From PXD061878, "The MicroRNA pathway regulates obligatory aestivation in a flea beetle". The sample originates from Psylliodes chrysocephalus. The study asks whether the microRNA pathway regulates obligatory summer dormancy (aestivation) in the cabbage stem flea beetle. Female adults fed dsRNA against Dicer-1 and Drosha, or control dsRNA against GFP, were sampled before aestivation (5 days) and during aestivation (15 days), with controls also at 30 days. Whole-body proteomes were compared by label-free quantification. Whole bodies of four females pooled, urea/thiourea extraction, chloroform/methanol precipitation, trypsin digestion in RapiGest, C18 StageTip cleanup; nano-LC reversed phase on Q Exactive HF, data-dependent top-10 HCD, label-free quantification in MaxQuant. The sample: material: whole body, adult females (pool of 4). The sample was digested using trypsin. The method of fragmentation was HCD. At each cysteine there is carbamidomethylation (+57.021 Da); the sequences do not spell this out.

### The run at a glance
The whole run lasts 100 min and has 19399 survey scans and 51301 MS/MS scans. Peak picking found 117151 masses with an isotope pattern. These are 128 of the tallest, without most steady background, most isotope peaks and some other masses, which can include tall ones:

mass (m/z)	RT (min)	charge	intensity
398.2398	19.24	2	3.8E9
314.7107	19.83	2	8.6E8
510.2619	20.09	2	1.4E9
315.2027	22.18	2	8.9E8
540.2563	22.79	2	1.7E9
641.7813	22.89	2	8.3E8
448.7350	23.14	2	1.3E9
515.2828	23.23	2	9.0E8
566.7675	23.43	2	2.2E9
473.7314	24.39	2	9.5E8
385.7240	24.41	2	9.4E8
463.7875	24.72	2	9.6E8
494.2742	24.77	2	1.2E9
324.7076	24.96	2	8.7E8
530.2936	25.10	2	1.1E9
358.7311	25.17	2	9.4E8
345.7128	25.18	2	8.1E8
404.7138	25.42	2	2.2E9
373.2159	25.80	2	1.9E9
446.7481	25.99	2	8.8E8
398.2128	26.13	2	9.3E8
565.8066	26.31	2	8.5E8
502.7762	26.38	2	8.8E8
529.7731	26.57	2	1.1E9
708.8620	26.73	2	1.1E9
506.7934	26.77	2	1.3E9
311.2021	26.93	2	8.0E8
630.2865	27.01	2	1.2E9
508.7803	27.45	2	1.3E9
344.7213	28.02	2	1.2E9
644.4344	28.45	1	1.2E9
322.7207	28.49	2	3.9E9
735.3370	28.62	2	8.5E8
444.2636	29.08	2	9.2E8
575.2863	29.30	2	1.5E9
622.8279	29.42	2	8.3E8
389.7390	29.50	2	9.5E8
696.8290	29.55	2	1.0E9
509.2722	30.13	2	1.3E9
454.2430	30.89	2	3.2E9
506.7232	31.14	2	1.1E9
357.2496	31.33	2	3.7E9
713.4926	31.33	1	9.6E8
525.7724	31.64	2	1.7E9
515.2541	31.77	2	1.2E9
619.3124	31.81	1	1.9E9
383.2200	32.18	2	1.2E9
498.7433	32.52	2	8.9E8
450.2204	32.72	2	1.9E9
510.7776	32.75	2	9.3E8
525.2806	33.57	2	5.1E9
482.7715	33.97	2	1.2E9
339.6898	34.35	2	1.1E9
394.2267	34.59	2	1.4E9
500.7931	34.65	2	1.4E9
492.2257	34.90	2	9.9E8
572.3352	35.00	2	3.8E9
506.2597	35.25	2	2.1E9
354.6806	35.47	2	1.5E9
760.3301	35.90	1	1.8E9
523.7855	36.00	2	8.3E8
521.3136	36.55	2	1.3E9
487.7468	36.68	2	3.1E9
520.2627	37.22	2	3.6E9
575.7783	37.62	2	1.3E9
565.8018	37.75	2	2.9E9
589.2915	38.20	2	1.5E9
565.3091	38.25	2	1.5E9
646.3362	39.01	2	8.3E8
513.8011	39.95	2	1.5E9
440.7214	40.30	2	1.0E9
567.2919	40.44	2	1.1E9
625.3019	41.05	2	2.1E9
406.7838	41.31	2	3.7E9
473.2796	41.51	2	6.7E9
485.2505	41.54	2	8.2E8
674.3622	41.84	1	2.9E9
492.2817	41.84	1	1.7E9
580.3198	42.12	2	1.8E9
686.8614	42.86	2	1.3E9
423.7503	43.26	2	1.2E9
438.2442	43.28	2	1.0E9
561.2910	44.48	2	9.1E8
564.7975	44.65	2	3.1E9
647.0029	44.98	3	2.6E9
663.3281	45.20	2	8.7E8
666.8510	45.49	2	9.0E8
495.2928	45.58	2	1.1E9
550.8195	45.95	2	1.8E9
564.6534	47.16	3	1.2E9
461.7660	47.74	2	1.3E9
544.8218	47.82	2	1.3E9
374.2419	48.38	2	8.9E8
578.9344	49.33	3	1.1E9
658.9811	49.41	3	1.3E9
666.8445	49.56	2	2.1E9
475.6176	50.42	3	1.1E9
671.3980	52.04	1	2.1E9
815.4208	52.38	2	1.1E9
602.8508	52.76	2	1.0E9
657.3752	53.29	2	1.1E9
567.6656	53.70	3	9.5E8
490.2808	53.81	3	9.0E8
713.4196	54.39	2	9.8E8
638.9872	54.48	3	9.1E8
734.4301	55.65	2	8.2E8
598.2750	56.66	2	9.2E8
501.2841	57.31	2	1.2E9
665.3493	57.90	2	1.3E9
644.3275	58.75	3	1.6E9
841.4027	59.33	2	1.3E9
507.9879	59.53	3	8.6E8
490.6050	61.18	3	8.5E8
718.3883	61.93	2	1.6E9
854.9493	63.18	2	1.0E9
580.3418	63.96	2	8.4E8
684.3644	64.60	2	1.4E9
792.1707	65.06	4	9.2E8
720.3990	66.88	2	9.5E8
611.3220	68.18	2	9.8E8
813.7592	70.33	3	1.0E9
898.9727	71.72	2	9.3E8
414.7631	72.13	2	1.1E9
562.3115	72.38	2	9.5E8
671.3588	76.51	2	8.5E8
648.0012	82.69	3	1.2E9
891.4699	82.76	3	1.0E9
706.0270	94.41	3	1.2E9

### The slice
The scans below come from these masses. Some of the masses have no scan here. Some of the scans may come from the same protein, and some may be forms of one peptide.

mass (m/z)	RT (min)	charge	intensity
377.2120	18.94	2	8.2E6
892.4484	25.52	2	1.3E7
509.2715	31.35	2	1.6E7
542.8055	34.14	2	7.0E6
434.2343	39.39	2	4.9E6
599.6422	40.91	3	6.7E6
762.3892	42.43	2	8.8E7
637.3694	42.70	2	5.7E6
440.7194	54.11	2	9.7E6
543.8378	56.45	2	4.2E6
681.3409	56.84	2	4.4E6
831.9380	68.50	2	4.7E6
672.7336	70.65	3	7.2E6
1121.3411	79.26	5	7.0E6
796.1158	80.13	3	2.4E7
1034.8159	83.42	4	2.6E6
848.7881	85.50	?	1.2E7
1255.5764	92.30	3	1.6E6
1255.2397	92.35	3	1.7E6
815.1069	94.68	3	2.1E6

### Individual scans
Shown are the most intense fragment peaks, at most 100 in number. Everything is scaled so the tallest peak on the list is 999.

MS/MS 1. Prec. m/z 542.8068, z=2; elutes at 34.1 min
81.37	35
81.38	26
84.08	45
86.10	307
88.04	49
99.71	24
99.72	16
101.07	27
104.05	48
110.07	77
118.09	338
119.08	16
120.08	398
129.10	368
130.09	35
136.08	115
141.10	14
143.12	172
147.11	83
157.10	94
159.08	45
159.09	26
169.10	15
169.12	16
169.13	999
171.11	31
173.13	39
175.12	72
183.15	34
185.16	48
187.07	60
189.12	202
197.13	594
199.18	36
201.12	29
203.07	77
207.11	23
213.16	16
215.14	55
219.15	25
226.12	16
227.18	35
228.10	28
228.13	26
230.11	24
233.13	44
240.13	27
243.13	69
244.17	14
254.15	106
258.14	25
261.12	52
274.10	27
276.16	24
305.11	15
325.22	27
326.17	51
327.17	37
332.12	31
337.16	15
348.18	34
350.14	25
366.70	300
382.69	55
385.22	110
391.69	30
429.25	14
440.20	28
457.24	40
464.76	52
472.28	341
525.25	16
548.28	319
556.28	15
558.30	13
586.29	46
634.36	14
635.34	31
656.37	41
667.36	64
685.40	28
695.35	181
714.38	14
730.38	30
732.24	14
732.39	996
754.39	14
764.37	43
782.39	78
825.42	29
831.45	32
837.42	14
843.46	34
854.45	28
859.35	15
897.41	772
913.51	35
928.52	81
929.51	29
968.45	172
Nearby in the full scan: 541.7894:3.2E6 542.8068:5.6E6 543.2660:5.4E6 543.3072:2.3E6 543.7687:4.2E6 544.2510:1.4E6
Sequence: GVPVPYPVEK (99%)
Peak assignments: K-NH3 immonium = 84.08, a2 = 129.10, y1-NH3 = 130.09, Y immonium = 136.08, y1 = 147.11, b2 = 157.10, b3 = 254.15, y2-H2O = 258.14, y2 = 276.16, int. PVE = 326.17, y6²⁺ = 366.70, int. PVPY = 457.24, y8²⁺ = 464.76, y4 = 472.28, int. PYPVE = 586.29, y5 = 635.34, y6-H2O = 714.38, y6 = 732.39, y7 = 831.45, y8 = 928.52

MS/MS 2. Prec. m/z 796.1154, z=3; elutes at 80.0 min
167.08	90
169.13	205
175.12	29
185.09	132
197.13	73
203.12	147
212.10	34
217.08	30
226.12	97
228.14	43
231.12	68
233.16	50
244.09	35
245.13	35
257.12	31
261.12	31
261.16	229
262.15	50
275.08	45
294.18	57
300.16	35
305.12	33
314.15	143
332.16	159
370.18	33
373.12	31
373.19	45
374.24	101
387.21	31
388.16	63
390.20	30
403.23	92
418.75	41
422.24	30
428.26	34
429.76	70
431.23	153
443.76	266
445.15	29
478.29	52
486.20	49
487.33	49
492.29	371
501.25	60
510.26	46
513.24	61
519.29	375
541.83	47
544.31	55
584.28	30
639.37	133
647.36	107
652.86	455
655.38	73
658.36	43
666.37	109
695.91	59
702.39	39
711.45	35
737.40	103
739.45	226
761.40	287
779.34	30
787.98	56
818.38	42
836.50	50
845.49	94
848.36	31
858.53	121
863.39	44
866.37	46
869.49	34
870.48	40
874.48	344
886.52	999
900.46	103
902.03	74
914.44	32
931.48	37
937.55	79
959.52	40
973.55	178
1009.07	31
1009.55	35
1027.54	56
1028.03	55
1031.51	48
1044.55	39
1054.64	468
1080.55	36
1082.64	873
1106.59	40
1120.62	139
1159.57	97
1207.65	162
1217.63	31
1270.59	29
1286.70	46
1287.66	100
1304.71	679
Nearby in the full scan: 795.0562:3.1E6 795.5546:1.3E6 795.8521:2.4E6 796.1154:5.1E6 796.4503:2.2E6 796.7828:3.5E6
Sequence: ALSRPTLFPVPSFVLNCLLNK (99%)
Peak assignments: int. PS-H2O = 167.08, int. PV-CO = 169.13, int. PS = 185.09, int. PV = 197.13, int. LN = 228.14, int. FP = 245.13, y2 = 261.16, int. NC = 275.08, int. PVP = 294.18, int. PSF-H2O = 314.15, int. PSF = 332.16, y3 = 374.24, int. LNC = 388.16, b4 = 428.26, int. VPSF = 431.23, b8²⁺ = 443.76, y4 = 487.33, b9²⁺ = 492.29, int. LNCL = 501.25, b10²⁺ = 541.83, int. PSFVL = 544.31, y11²⁺ = 652.86, int. PTLFPV = 655.38, int. PSFVLN = 658.36, y12²⁺ = 702.39, b7 = 739.45, y6 = 761.40, a8 = 858.53, b8-NH3 = 869.49, y7 = 874.48, b8 = 886.52, y8 = 973.55, a10 = 1054.64, b10 = 1082.64, y9 = 1120.62, y10 = 1207.65, y11-H2O = 1286.70, y11 = 1304.71

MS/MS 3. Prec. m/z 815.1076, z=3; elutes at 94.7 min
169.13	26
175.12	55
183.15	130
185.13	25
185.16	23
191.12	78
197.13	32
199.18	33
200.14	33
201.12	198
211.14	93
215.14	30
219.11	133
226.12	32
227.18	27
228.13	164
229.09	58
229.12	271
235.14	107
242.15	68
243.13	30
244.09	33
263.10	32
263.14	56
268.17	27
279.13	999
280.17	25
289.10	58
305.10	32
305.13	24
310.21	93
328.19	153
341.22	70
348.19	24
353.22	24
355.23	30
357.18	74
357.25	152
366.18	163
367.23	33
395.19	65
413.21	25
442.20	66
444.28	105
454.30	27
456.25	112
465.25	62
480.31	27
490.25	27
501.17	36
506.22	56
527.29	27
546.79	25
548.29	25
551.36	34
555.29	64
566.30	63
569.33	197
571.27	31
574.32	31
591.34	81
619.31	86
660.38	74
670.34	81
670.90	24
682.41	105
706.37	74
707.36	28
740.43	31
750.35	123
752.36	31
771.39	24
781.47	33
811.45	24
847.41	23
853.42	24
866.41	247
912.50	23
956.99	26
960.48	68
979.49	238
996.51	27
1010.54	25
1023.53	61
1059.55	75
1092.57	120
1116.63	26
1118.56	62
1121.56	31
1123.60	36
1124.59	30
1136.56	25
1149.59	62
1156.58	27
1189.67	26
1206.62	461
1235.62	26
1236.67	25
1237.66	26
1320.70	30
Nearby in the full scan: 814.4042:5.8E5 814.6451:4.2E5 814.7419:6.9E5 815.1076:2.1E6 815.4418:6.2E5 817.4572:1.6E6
Sequence: DLVQLIVNNNIGGIICDFSPLK selected as M+1 (70%); or DLVQLIVNN(deam)NIGGIICDFSPLK (15%); or DLVQLIVN(deam)NNIGGIICDFSPLK (10%)
Peak assignments (top candidate): a2 = 201.12, int. IGG = 228.13, b2 = 229.12, b3 = 328.19, int. LVQ = 341.22, int. QLI = 355.23, y3 = 357.25, int. VNNN = 442.20, y4 = 444.28, int. LVQL = 454.30, b4 = 456.25, y8²⁺ = 490.25, y9²⁺ = 546.79, y10-H2O²⁺ = 566.30, b5 = 569.33, y5-NH3 = 574.32, y5 = 591.34, b6 = 682.41, y6 = 706.37, b7 = 781.47, y7 = 866.41, y8 = 979.49, y9 = 1092.57, b10 = 1123.60, y10 = 1149.59, y11 = 1206.62

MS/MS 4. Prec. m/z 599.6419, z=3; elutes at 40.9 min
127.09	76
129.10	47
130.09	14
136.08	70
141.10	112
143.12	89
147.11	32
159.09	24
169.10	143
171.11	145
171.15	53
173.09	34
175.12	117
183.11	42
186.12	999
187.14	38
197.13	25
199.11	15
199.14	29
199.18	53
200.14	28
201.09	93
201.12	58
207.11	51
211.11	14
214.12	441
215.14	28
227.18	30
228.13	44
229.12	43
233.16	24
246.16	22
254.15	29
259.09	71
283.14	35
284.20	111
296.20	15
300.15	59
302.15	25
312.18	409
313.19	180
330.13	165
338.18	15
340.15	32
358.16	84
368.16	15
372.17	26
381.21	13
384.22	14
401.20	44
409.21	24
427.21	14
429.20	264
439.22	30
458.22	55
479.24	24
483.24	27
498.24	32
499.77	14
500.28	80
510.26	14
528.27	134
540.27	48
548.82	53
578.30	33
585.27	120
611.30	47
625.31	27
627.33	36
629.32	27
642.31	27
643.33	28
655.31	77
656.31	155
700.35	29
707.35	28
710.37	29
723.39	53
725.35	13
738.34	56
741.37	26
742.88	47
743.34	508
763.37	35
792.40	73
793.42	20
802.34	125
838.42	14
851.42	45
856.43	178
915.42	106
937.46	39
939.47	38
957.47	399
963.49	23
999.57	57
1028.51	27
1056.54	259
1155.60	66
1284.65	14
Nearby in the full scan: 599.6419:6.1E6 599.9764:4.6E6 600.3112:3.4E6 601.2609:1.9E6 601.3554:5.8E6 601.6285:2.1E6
Sequence: NVVAEEVVTISASADHR (99%)
Peak assignments: int. VA-CO = 143.12, int. VA = 171.11, int. VV-CO = 171.15, int. AE-CO = 173.09, y1 = 175.12, int. VT-H2O = 183.11, a2 = 186.12, int. TI-CO = 187.14, int. TI-H2O = 197.13, int. VV = 199.14, int. AE = 201.09, int. VT = 201.12, int. EV-H2O = 211.11, b2 = 214.12, int. TI = 215.14, int. EV = 229.12, int. EE = 259.09, int. VAE = 300.15, y2 = 312.18, b3 = 313.19, int. AEE = 330.13, int. EEV-H2O = 340.15, int. EEV = 358.16, y7²⁺ = 372.17, b4 = 384.22, y3 = 427.21, int. VAEE = 429.20, y9²⁺ = 479.24, y4 = 498.24, y11²⁺ = 578.30, y5 = 585.27, b6 = 642.31, y6 = 656.31, y13²⁺ = 707.35, b7 = 741.37, y14²⁺ = 742.88, y7 = 743.34, y15²⁺ = 792.40, y8-H2O = 838.42, y8 = 856.43, y9-H2O = 939.47, y9 = 957.47, y10 = 1056.54, y11 = 1155.60, y12 = 1284.65

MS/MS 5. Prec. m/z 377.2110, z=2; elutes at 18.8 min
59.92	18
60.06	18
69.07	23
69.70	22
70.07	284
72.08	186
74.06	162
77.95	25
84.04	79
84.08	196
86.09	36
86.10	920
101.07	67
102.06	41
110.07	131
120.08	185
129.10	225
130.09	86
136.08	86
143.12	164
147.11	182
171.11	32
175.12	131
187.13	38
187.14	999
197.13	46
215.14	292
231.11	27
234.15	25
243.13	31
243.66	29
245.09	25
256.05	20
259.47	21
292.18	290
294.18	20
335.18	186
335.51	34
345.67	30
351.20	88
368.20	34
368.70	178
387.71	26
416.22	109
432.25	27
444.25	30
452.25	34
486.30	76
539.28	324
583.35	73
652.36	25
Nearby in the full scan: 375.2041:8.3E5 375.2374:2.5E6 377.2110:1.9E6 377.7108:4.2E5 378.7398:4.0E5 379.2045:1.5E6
Sequence: TLSTGFK (99%)
Peak assignments: a1 = 74.06, K-NH3 immonium = 84.08, L/I immonium = 86.10, F immonium = 120.08, y1-H2O = 129.10, y1-NH3 = 130.09, y1 = 147.11, a2 = 187.14, b2-H2O = 197.13, b2 = 215.14, y2 = 294.18, y3 = 351.20, precursor-H2O²⁺ = 368.20, precursor-NH3²⁺ = 368.70, y4 = 452.25, y5 = 539.28, y6 = 652.36

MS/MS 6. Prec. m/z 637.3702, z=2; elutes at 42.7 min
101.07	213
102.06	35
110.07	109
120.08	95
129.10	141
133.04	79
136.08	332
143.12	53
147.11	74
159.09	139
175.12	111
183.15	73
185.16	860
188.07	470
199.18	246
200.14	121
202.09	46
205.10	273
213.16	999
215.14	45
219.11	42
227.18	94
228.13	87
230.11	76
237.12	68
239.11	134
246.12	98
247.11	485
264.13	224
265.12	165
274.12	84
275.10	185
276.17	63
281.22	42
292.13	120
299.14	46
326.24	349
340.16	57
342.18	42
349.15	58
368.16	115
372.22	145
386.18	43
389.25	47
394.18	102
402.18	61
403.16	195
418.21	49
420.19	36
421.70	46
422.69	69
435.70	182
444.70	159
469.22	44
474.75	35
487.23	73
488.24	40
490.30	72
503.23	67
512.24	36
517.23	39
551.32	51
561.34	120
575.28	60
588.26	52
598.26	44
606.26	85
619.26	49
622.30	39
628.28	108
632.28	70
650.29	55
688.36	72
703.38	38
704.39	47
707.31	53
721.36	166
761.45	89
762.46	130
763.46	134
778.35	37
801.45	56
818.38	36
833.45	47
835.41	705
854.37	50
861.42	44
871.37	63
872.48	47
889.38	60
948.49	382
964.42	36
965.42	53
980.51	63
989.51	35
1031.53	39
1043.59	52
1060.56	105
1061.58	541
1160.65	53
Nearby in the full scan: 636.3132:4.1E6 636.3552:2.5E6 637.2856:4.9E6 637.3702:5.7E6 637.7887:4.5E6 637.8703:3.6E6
Sequence: IVLINCATITR (99%)
Peak assignments: C(cam) immonium = 133.04, y1 = 175.12, a2 = 185.16, b2 = 213.16, y2 = 276.17, b3 = 326.24, y3-NH3 = 372.22, y3 = 389.25, y7²⁺ = 418.21, y8²⁺ = 474.75, y4 = 490.30, y5 = 561.34, y6 = 721.36, y7-NH3 = 818.38, y7 = 835.41, y8 = 948.49, y9 = 1061.58, y10 = 1160.65

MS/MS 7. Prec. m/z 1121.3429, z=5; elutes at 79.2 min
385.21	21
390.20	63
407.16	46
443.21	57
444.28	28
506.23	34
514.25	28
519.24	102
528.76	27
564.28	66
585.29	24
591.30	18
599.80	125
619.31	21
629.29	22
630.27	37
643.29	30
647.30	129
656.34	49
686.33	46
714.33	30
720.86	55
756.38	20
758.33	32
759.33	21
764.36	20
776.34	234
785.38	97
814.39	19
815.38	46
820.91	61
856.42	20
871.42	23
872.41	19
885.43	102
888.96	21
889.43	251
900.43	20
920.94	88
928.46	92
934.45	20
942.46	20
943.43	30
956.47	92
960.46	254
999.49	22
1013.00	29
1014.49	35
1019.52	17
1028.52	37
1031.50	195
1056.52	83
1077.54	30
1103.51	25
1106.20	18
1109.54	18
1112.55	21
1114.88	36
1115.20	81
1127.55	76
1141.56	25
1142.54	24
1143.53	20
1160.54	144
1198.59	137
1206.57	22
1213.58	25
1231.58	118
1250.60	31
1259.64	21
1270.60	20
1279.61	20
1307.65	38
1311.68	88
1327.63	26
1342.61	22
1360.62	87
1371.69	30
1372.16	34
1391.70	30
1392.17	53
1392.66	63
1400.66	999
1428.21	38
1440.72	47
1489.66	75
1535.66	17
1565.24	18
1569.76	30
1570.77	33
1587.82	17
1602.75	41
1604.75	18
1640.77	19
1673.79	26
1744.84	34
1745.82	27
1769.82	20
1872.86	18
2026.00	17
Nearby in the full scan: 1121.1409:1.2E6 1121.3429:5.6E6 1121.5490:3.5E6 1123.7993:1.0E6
Sequence: not identified

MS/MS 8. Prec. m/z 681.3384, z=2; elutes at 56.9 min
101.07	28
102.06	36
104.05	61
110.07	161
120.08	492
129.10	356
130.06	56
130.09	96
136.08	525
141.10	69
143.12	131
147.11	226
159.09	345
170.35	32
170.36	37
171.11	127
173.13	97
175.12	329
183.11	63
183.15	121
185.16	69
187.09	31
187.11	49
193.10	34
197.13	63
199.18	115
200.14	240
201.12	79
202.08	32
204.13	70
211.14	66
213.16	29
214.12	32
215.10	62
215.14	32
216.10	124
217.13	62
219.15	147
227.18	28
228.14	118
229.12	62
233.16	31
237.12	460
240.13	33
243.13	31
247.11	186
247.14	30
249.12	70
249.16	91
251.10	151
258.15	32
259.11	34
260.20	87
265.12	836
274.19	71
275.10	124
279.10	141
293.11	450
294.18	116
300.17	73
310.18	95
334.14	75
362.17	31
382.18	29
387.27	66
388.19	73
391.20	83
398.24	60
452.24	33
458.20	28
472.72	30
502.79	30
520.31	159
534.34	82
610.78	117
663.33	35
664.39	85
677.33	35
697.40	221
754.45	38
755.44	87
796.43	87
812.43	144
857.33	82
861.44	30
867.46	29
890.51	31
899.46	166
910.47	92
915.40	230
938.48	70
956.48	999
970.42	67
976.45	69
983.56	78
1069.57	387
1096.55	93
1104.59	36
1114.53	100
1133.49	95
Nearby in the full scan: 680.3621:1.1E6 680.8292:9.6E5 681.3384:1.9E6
Sequence: EYIGSDYFLVR (99%)
Peak assignments: a1 = 102.06, F immonium = 120.08, Y immonium = 136.08, int. IG-CO = 143.12, int. IG = 171.11, y1 = 175.12, int. LV-CO = 185.16, int. LV = 213.16, int. IGS-H2O = 240.13, int. DY-CO = 251.10, int. IGS = 258.15, a2 = 265.12, y2 = 274.19, b2-H2O = 275.10, int. DY = 279.10, b2 = 293.11, y3 = 387.27, b3-H2O = 388.19, y4 = 534.34, y5 = 697.40, y6 = 812.43, y7 = 899.46, y8-H2O = 938.48, y8 = 956.48, y9 = 1069.57

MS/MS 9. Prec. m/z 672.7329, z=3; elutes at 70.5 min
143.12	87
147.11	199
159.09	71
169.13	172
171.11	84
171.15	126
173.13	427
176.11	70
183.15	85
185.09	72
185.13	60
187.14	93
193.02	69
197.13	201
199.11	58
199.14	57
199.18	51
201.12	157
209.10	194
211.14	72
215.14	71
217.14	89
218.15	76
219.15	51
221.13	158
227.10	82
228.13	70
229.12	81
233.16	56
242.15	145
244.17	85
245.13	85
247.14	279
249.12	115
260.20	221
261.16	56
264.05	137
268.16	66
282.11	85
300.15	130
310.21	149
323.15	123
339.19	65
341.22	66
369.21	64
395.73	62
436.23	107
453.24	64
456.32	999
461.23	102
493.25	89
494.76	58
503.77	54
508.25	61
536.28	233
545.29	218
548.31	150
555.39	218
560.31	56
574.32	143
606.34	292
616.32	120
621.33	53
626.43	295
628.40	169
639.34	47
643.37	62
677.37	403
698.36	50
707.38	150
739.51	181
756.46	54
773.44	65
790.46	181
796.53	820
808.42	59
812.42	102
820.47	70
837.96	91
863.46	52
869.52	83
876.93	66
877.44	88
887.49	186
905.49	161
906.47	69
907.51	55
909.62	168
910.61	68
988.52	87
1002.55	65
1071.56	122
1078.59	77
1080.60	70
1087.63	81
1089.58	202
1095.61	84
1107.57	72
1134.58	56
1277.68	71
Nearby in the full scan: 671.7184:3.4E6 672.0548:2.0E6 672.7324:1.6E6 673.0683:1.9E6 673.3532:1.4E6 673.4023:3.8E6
Sequence: AHNIGIALDTTIGLAVPVIK (99%)
Peak assignments: int. IG-CO = 143.12, y1 = 147.11, int. VP-CO = 169.13, int. IG = 171.11, int. IA = 185.13, int. TI-CO = 187.14, int. VP = 197.13, int. LD-CO = 201.12, b2 = 209.10, int. TI = 215.14, int. NI = 228.13, int. LD = 229.12, int. GIA = 242.15, y2 = 260.20, int. AVP = 268.16, int. ALD = 300.15, int. PVI = 310.21, b3 = 323.15, b7²⁺ = 339.19, int. GLAV = 341.22, b8²⁺ = 395.73, b4 = 436.23, b9²⁺ = 453.24, y4 = 456.32, b5 = 493.25, b10-H2O²⁺ = 494.76, b10²⁺ = 503.77, b11-H2O²⁺ = 545.29, y5 = 555.39, b6 = 606.34, y6 = 626.43, b13²⁺ = 639.34, b7 = 677.37, y7 = 739.51, b8-NH3 = 773.44, b8 = 790.46, y8 = 796.53, b17-H2O²⁺ = 820.47, b9 = 905.49, y9 = 909.62, b10-H2O = 988.52, b11-H2O = 1089.58, b11 = 1107.57, b13 = 1277.68

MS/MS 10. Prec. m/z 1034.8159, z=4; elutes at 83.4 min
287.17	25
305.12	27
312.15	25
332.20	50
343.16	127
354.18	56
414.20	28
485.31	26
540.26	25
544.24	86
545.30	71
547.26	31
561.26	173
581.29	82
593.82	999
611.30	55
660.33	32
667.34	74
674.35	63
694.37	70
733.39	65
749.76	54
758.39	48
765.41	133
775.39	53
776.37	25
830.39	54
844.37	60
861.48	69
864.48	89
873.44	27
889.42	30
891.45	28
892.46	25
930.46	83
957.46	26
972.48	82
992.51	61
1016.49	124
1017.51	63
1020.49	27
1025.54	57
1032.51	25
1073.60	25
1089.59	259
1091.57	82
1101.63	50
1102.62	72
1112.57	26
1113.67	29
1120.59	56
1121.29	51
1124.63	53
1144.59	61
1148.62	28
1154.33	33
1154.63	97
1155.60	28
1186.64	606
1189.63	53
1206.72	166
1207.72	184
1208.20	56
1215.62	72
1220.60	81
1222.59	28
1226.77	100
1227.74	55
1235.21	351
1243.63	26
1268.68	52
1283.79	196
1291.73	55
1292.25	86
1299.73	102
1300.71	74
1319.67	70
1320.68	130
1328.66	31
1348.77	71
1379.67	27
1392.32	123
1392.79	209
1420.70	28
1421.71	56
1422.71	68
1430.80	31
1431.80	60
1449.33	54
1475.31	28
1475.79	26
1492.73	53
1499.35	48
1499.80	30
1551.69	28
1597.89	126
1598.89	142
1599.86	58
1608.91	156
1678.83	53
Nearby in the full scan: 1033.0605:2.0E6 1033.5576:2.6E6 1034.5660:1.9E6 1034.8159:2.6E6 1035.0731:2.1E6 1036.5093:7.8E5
Sequence: FAINDLTGGTFTISN(deam)IGPIGGTHLKPVILPPQVAIFAMGR selected as M+1 (85%); or anything else (15%)
Peak assignments: b3 = 332.20, int. IND = 343.16, int. AIND = 414.20, b5-NH3 = 544.24, y10²⁺ = 545.30, b5 = 561.26, y5 = 581.29, y11²⁺ = 593.82, b6 = 674.35, y6 = 694.37, y7 = 765.41, b7 = 775.39, y8 = 864.48, b10-H2O = 972.48, y10 = 1089.59, y21²⁺ = 1101.63, y34³⁺ = 1154.63, y11 = 1186.64, y23²⁺ = 1206.72, b12-H2O = 1220.60, y24²⁺ = 1235.21, y37³⁺ = 1268.68, y12 = 1299.73, y27²⁺ = 1392.79, b14-H2O = 1420.70, b14-NH3 = 1421.71, b14-NH3 iso1 = 1422.71, y28²⁺ = 1449.33, b29²⁺ = 1475.31, y15 = 1608.91

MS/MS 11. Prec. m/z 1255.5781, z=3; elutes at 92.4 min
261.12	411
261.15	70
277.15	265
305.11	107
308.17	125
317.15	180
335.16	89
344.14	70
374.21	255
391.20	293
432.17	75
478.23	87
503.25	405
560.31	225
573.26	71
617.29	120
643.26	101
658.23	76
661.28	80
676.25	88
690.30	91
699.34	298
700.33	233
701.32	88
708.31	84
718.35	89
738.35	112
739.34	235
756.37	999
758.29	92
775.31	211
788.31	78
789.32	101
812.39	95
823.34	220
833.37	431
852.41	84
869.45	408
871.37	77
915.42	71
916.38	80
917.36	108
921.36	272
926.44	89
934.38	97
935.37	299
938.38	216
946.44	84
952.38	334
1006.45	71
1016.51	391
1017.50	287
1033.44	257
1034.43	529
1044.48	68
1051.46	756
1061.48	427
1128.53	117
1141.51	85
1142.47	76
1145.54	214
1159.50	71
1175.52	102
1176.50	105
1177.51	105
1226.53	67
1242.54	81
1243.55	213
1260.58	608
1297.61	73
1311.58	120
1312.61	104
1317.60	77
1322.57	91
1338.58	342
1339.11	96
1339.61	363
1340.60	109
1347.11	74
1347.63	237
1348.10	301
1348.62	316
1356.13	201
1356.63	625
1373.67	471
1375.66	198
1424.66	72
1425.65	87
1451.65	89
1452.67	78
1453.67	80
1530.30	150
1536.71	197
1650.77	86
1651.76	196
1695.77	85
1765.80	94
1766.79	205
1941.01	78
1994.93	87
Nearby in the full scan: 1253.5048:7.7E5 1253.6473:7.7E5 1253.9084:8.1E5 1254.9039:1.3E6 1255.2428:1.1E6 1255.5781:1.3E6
Sequence: YINSTEDEVPYLENTDLDNYIDEFIGHLNTNT selected as M+3 (95%)
Peak assignments: int. PY = 261.12, b2 = 277.15, int. IGH = 308.17, y3-H2O = 317.15, y3 = 335.16, int. DEV = 344.14, int. PYL = 374.21, b3 = 391.20, y4-NH3 = 432.17, b4 = 478.23, int. PYLE = 503.25, int. PYLEN = 617.29, b6-H2O = 690.30, y6 = 699.34, b6 = 708.31, y7-H2O = 738.35, y7-NH3 = 739.34, y7 = 756.37, b7 = 823.34, y8-NH3 = 852.41, y8 = 869.45, b8-H2O = 934.38, b8-NH3 = 935.37, b8 = 952.38, y9 = 1016.51, b9-H2O = 1033.44, b9-NH3 = 1034.43, b9 = 1051.46, y10-NH3 = 1128.53, y10 = 1145.54, y11-NH3 = 1243.55, y11 = 1260.58, b11 = 1311.58, y23-H2O²⁺ = 1347.11, y23-NH3²⁺ = 1347.63, y23²⁺ = 1356.13, y12-NH3 = 1356.63, y12 = 1373.67, b12 = 1424.66, b12 iso1 = 1425.65, y13 = 1536.71, y14 = 1650.77, y14 iso1 = 1651.76, y15 = 1765.80, y15 iso1 = 1766.79

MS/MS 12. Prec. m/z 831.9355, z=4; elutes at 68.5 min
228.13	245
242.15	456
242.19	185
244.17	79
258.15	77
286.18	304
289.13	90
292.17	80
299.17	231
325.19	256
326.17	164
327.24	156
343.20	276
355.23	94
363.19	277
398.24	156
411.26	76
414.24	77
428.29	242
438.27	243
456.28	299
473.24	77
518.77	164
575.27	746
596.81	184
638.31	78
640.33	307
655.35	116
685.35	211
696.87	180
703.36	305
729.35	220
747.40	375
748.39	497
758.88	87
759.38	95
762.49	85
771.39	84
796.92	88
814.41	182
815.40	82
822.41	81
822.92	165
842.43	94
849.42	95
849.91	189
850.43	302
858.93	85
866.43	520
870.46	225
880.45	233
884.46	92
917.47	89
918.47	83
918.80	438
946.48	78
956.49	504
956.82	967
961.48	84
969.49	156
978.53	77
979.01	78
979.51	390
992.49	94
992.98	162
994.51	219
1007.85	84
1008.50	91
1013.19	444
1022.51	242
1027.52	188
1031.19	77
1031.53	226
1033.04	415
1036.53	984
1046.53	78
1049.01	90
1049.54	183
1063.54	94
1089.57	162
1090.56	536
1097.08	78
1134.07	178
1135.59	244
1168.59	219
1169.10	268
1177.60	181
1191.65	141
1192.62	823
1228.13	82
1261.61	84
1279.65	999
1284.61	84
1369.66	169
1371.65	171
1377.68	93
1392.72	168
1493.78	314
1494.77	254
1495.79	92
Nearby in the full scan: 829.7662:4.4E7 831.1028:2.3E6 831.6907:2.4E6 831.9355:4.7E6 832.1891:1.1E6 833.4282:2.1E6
Sequence: TLAGLIDNATCKPEVFVTISGVGIYKPDSEK selected as M+2 (55%); or TLAGLIDN(deam)ATCKPEVFVTISGVGIYKPDSEK selected as M+1 (40%)
Peak assignments (top candidate): int. LAG = 242.15, y2-H2O = 258.15, b3 = 286.18, int. CK = 289.13, int. YK = 292.17, b4-H2O = 325.19, int. PEV = 326.17, b4 = 343.20, int. LAGL = 355.23, y3 = 363.19, a5 = 428.29, b5-H2O = 438.27, b5 = 456.28, int. PEVF = 473.24, y9²⁺ = 518.77, y5 = 575.27, y11²⁺ = 596.81, y12²⁺ = 640.33, y6-H2O = 685.35, y13²⁺ = 696.87, y6 = 703.36, y14²⁺ = 747.40, y15²⁺ = 796.92, y23³⁺ = 842.43, y7 = 866.43, y16²⁺ = 870.46, y24³⁺ = 880.45, y25³⁺ = 918.80, y26³⁺ = 956.49, y8-H2O = 961.48, y8 = 979.51, y28³⁺ = 1013.19, y19²⁺ = 1033.04, y9 = 1036.53, y20²⁺ = 1097.08, y10 = 1135.59, y21-NH3²⁺ = 1168.59, y11 = 1192.62, y12 = 1279.65, y25²⁺ = 1377.68, y13 = 1392.72, y14 = 1493.78

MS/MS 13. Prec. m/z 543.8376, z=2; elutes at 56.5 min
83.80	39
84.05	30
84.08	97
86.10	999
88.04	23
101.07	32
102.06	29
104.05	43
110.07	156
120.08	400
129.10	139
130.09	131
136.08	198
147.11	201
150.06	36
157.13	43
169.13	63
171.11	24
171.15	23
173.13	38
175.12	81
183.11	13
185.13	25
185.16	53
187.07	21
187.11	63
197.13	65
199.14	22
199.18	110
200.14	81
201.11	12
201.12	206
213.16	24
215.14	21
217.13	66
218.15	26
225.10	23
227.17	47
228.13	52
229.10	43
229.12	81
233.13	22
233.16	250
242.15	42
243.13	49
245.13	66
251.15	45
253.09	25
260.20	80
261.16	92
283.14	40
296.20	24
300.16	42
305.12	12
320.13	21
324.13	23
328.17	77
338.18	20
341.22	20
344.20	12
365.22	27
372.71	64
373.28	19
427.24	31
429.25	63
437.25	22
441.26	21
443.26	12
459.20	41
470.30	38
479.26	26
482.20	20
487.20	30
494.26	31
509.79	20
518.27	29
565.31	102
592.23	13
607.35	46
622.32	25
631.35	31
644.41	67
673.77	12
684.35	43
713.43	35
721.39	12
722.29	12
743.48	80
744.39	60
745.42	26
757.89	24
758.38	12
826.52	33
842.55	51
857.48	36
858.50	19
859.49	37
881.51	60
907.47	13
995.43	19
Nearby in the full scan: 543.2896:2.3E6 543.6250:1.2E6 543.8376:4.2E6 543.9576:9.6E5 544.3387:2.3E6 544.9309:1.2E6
Sequence: FPVVSVGIIR (55%); or anything else (45%)
Peak assignments: L/I immonium = 86.10, F immonium = 120.08, y1 = 175.12, a2 = 217.13, b2 = 245.13, int. PVV = 296.20, b3 = 344.20, y9²⁺ = 470.30, y6 = 644.41, y7 = 743.48, y8 = 842.55

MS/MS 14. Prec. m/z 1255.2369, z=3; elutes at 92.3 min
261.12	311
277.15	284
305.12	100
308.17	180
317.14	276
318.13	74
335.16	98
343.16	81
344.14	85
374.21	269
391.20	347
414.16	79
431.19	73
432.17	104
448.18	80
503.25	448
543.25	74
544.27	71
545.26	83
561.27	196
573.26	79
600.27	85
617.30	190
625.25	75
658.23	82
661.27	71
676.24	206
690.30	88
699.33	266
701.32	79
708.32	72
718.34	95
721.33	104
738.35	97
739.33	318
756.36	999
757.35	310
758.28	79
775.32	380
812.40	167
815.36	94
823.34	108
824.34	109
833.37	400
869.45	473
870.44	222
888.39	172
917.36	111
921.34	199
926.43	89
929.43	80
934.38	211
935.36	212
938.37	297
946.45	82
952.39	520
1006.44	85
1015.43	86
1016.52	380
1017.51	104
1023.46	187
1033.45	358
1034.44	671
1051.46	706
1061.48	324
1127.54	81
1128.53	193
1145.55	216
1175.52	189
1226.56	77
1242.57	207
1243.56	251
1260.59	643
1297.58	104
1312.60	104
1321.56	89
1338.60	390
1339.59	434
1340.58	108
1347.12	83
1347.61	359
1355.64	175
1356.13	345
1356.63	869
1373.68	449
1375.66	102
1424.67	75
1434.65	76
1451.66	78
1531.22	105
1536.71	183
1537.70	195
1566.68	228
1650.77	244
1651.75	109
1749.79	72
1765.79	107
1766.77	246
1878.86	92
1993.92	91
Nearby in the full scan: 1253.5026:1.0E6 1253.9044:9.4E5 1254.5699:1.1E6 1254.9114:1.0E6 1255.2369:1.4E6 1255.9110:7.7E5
Sequence: YINSTEDEVPYLENTDLDNYIDEFIGHLNTNT selected as M+2 (55%); or YINSTEDEVPYLEN(deam)TDLDNYIDEFIGHLNTNT selected as M+1 (25%); or YINSTEDEVPYLENTDLDN(deam)YIDEFIGHLNTNT selected as M+1 (15%)
Peak assignments (top candidate): int. PY = 261.12, b2 = 277.15, int. IGH = 308.17, y3-H2O = 317.14, y3-NH3 = 318.13, y3 = 335.16, int. LDN = 343.16, int. DEV = 344.14, int. PYL = 374.21, b3 = 391.20, y4-H2O = 431.19, y4-NH3 = 432.17, int. PYLE = 503.25, y5-H2O = 544.27, y5-NH3 = 545.26, b5-H2O = 561.27, b6-H2O = 690.30, y6 = 699.33, b6 = 708.32, int. PYLENT = 718.34, y7-H2O = 738.35, y7-NH3 = 739.33, y7 = 756.36, b7 = 823.34, b7 iso1 = 824.34, y8 = 869.45, b8-H2O = 934.38, b8-NH3 = 935.36, b8 = 952.39, y9 = 1016.52, a9 = 1023.46, b9-H2O = 1033.45, b9-NH3 = 1034.44, b9 = 1051.46, y10-H2O = 1127.54, y10-NH3 = 1128.53, y10 = 1145.55, y11-H2O = 1242.57, y11-NH3 = 1243.56, y11 = 1260.59, y23-H2O²⁺ = 1347.12, y23-NH3²⁺ = 1347.61, y12-H2O = 1355.64, y23²⁺ = 1356.13, y12-NH3 = 1356.63, y12 = 1373.68, b12 = 1424.67, y13 = 1536.71, y13 iso1 = 1537.70, y14 = 1650.77, y15 = 1765.79, y16 = 1878.86, y17 = 1993.92

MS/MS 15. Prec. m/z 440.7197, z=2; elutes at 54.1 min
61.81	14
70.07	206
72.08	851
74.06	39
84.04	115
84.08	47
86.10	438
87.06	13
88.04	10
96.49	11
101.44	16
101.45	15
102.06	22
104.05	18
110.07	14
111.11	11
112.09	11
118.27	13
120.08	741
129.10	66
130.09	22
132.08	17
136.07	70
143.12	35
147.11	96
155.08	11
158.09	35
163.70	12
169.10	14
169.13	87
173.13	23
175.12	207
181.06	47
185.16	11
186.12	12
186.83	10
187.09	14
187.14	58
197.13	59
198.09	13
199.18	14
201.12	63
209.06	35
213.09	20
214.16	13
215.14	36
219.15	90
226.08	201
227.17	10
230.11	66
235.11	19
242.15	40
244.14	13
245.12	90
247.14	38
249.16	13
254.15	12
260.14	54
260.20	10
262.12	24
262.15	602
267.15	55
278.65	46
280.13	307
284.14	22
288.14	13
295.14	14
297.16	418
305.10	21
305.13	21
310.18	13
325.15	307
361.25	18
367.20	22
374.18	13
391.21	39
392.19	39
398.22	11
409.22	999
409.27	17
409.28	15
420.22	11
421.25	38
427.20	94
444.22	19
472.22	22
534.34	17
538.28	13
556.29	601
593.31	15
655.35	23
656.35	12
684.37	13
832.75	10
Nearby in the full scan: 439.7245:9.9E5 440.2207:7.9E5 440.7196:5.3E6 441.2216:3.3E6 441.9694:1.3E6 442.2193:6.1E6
Sequence: (pyro)-QNVFFSR (99%)
Peak assignments: V immonium = 72.08, a1 = 84.04, N immonium = 87.06, R-NH3 immonium = 112.09, F immonium = 120.08, y1-NH3 = 158.09, y1 = 175.12, a2 = 198.09, b2-NH3 = 209.06, int. VF-CO = 219.15, b2 = 226.08, int. FS = 235.11, y2-H2O = 244.14, y2-NH3 = 245.12, int. VF = 247.14, y2 = 262.15, int. FF-CO = 267.15, y4²⁺ = 278.65, int. FF = 295.14, a3 = 297.16, b3 = 325.15, y3-H2O = 391.21, y3-NH3 = 392.19, y3 = 409.22, a4 = 444.22, b4 = 472.22, y4-H2O = 538.28, y4 = 556.29, y5 = 655.35

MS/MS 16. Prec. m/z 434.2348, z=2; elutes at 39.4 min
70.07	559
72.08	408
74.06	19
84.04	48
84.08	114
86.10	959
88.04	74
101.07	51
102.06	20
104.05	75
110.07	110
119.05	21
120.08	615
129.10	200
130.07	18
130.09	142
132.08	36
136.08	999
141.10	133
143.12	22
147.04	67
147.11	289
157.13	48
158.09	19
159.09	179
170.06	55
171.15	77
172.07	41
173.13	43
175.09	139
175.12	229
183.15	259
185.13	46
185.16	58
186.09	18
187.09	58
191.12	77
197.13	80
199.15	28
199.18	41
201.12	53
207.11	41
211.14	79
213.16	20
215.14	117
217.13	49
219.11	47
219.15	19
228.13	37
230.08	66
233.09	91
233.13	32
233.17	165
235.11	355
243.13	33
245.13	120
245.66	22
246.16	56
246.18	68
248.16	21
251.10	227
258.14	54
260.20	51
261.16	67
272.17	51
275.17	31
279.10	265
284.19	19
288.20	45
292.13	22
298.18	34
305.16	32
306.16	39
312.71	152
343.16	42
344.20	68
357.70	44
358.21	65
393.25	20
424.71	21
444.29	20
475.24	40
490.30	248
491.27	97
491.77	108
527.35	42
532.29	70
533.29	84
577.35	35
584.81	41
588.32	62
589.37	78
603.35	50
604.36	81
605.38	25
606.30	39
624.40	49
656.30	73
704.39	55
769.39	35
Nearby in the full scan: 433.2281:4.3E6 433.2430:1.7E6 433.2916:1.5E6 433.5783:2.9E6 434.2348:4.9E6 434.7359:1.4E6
Sequence: YDVPFVK (99%)
Peak assignments: P immonium = 70.07, V immonium = 72.08, K-NH3 immonium = 84.08, D immonium = 88.04, F immonium = 120.08, y1-H2O = 129.10, y1-NH3 = 130.09, Y immonium = 136.08, y1 = 147.11, y4²⁺ = 245.66, y2 = 246.18, a2 = 251.10, b2 = 279.10, y3 = 393.25, y4 = 490.30, y5 = 589.37, y6 = 704.39

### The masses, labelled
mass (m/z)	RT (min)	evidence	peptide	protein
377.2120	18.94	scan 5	TLSTGFK	Epimerase family protein SDR39U1 (A0A9P0DBH0)
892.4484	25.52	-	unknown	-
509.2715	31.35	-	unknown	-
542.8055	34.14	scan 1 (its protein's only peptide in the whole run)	GVPVPYPVEK	Uncharacterized protein (A0A9P0D1D2) (rests on one peptide)
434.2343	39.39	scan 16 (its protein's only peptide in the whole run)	YDVPFVK	Deoxyribodipyrimidine photo-lyase (A0A9P0G6E3) (rests on one peptide)
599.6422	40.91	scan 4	NVVAEEVVTISASADHR	Dihydrolipoamide acetyltransferase component of pyruvate dehydrogenase complex (A0A9P0DAZ0)
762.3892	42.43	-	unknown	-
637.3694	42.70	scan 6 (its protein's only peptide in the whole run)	IVLINCATITR	Uncharacterized protein (A0A9P0CP31) (rests on one peptide)
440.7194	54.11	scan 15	(pyro)-QNVFFSR	Epimerase family protein SDR39U1 (A0A9P0DBH0)
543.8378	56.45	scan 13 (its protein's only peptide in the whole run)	FPVVSVGIIR (uncertain)	Negative elongation factor D (A0A9P0CGR0), if the peptide is right (rests on one peptide)
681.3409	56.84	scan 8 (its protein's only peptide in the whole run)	EYIGSDYFLVR	Uncharacterized protein (A0A9P0D3U0) (rests on one peptide)
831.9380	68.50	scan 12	TLAGLIDNATCKPEVFVTISGVGIYKPDSEK selected as M+2 (uncertain)	Epimerase family protein SDR39U1 (A0A9P0DBH0)
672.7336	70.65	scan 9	AHNIGIALDTTIGLAVPVIK	Dihydrolipoamide acetyltransferase component of pyruvate dehydrogenase complex (A0A9P0DAZ0)
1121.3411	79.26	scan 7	unknown	-
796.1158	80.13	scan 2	ALSRPTLFPVPSFVLNCLLNK	Epimerase family protein SDR39U1 (A0A9P0DBH0)
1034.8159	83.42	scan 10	FAINDLTGGTFTISN(deam)IGPIGGTHLKPVILPPQVAIFAMGR selected as M+1	Dihydrolipoamide acetyltransferase component of pyruvate dehydrogenase complex (A0A9P0DAZ0)
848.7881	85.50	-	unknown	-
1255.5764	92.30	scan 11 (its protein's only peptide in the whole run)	YINSTEDEVPYLENTDLDNYIDEFIGHLNTNT selected as M+3	Uncharacterized protein (A0A9P0CP31) (rests on one peptide)
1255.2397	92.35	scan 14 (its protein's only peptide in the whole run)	YINSTEDEVPYLENTDLDNYIDEFIGHLNTNT selected as M+2 (uncertain)	Uncharacterized protein (A0A9P0CP31) (rests on one peptide)
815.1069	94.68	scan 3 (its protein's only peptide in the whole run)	DLVQLIVNNNIGGIICDFSPLK selected as M+1 (uncertain)	Deoxyribodipyrimidine photo-lyase (A0A9P0G6E3) (rests on one peptide)

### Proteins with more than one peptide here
- Scans 2, 5, 12 and 15: 4 peptides of Epimerase family protein SDR39U1 (PSYICH_LOCUS15132, A0A9P0DBH0). These scans cover residues 89-95, 101-131, 252-272 and 289-295 of its 311 residues.
- Scans 3 and 16: 2 peptides of Deoxyribodipyrimidine photo-lyase (PSYICH_LOCUS2678, A0A9P0G6E3). These scans cover residues 142-163 and 254-260 of its 524 residues.
- Scans 4, 9 and 10: 3 peptides of Dihydrolipoamide acetyltransferase component of pyruvate dehydrogenase complex (PSYICH_LOCUS15069, A0A9P0DAZ0). These scans cover residues 288-307, 333-372 and 384-400 of its 428 residues.
- Scans 6, 11 and 14: 2 peptides of Uncharacterized protein (PSYICH_LOCUS5902, A0A9P0CP31). These scans cover residues 213-223 and 233-264 of its 264 residues.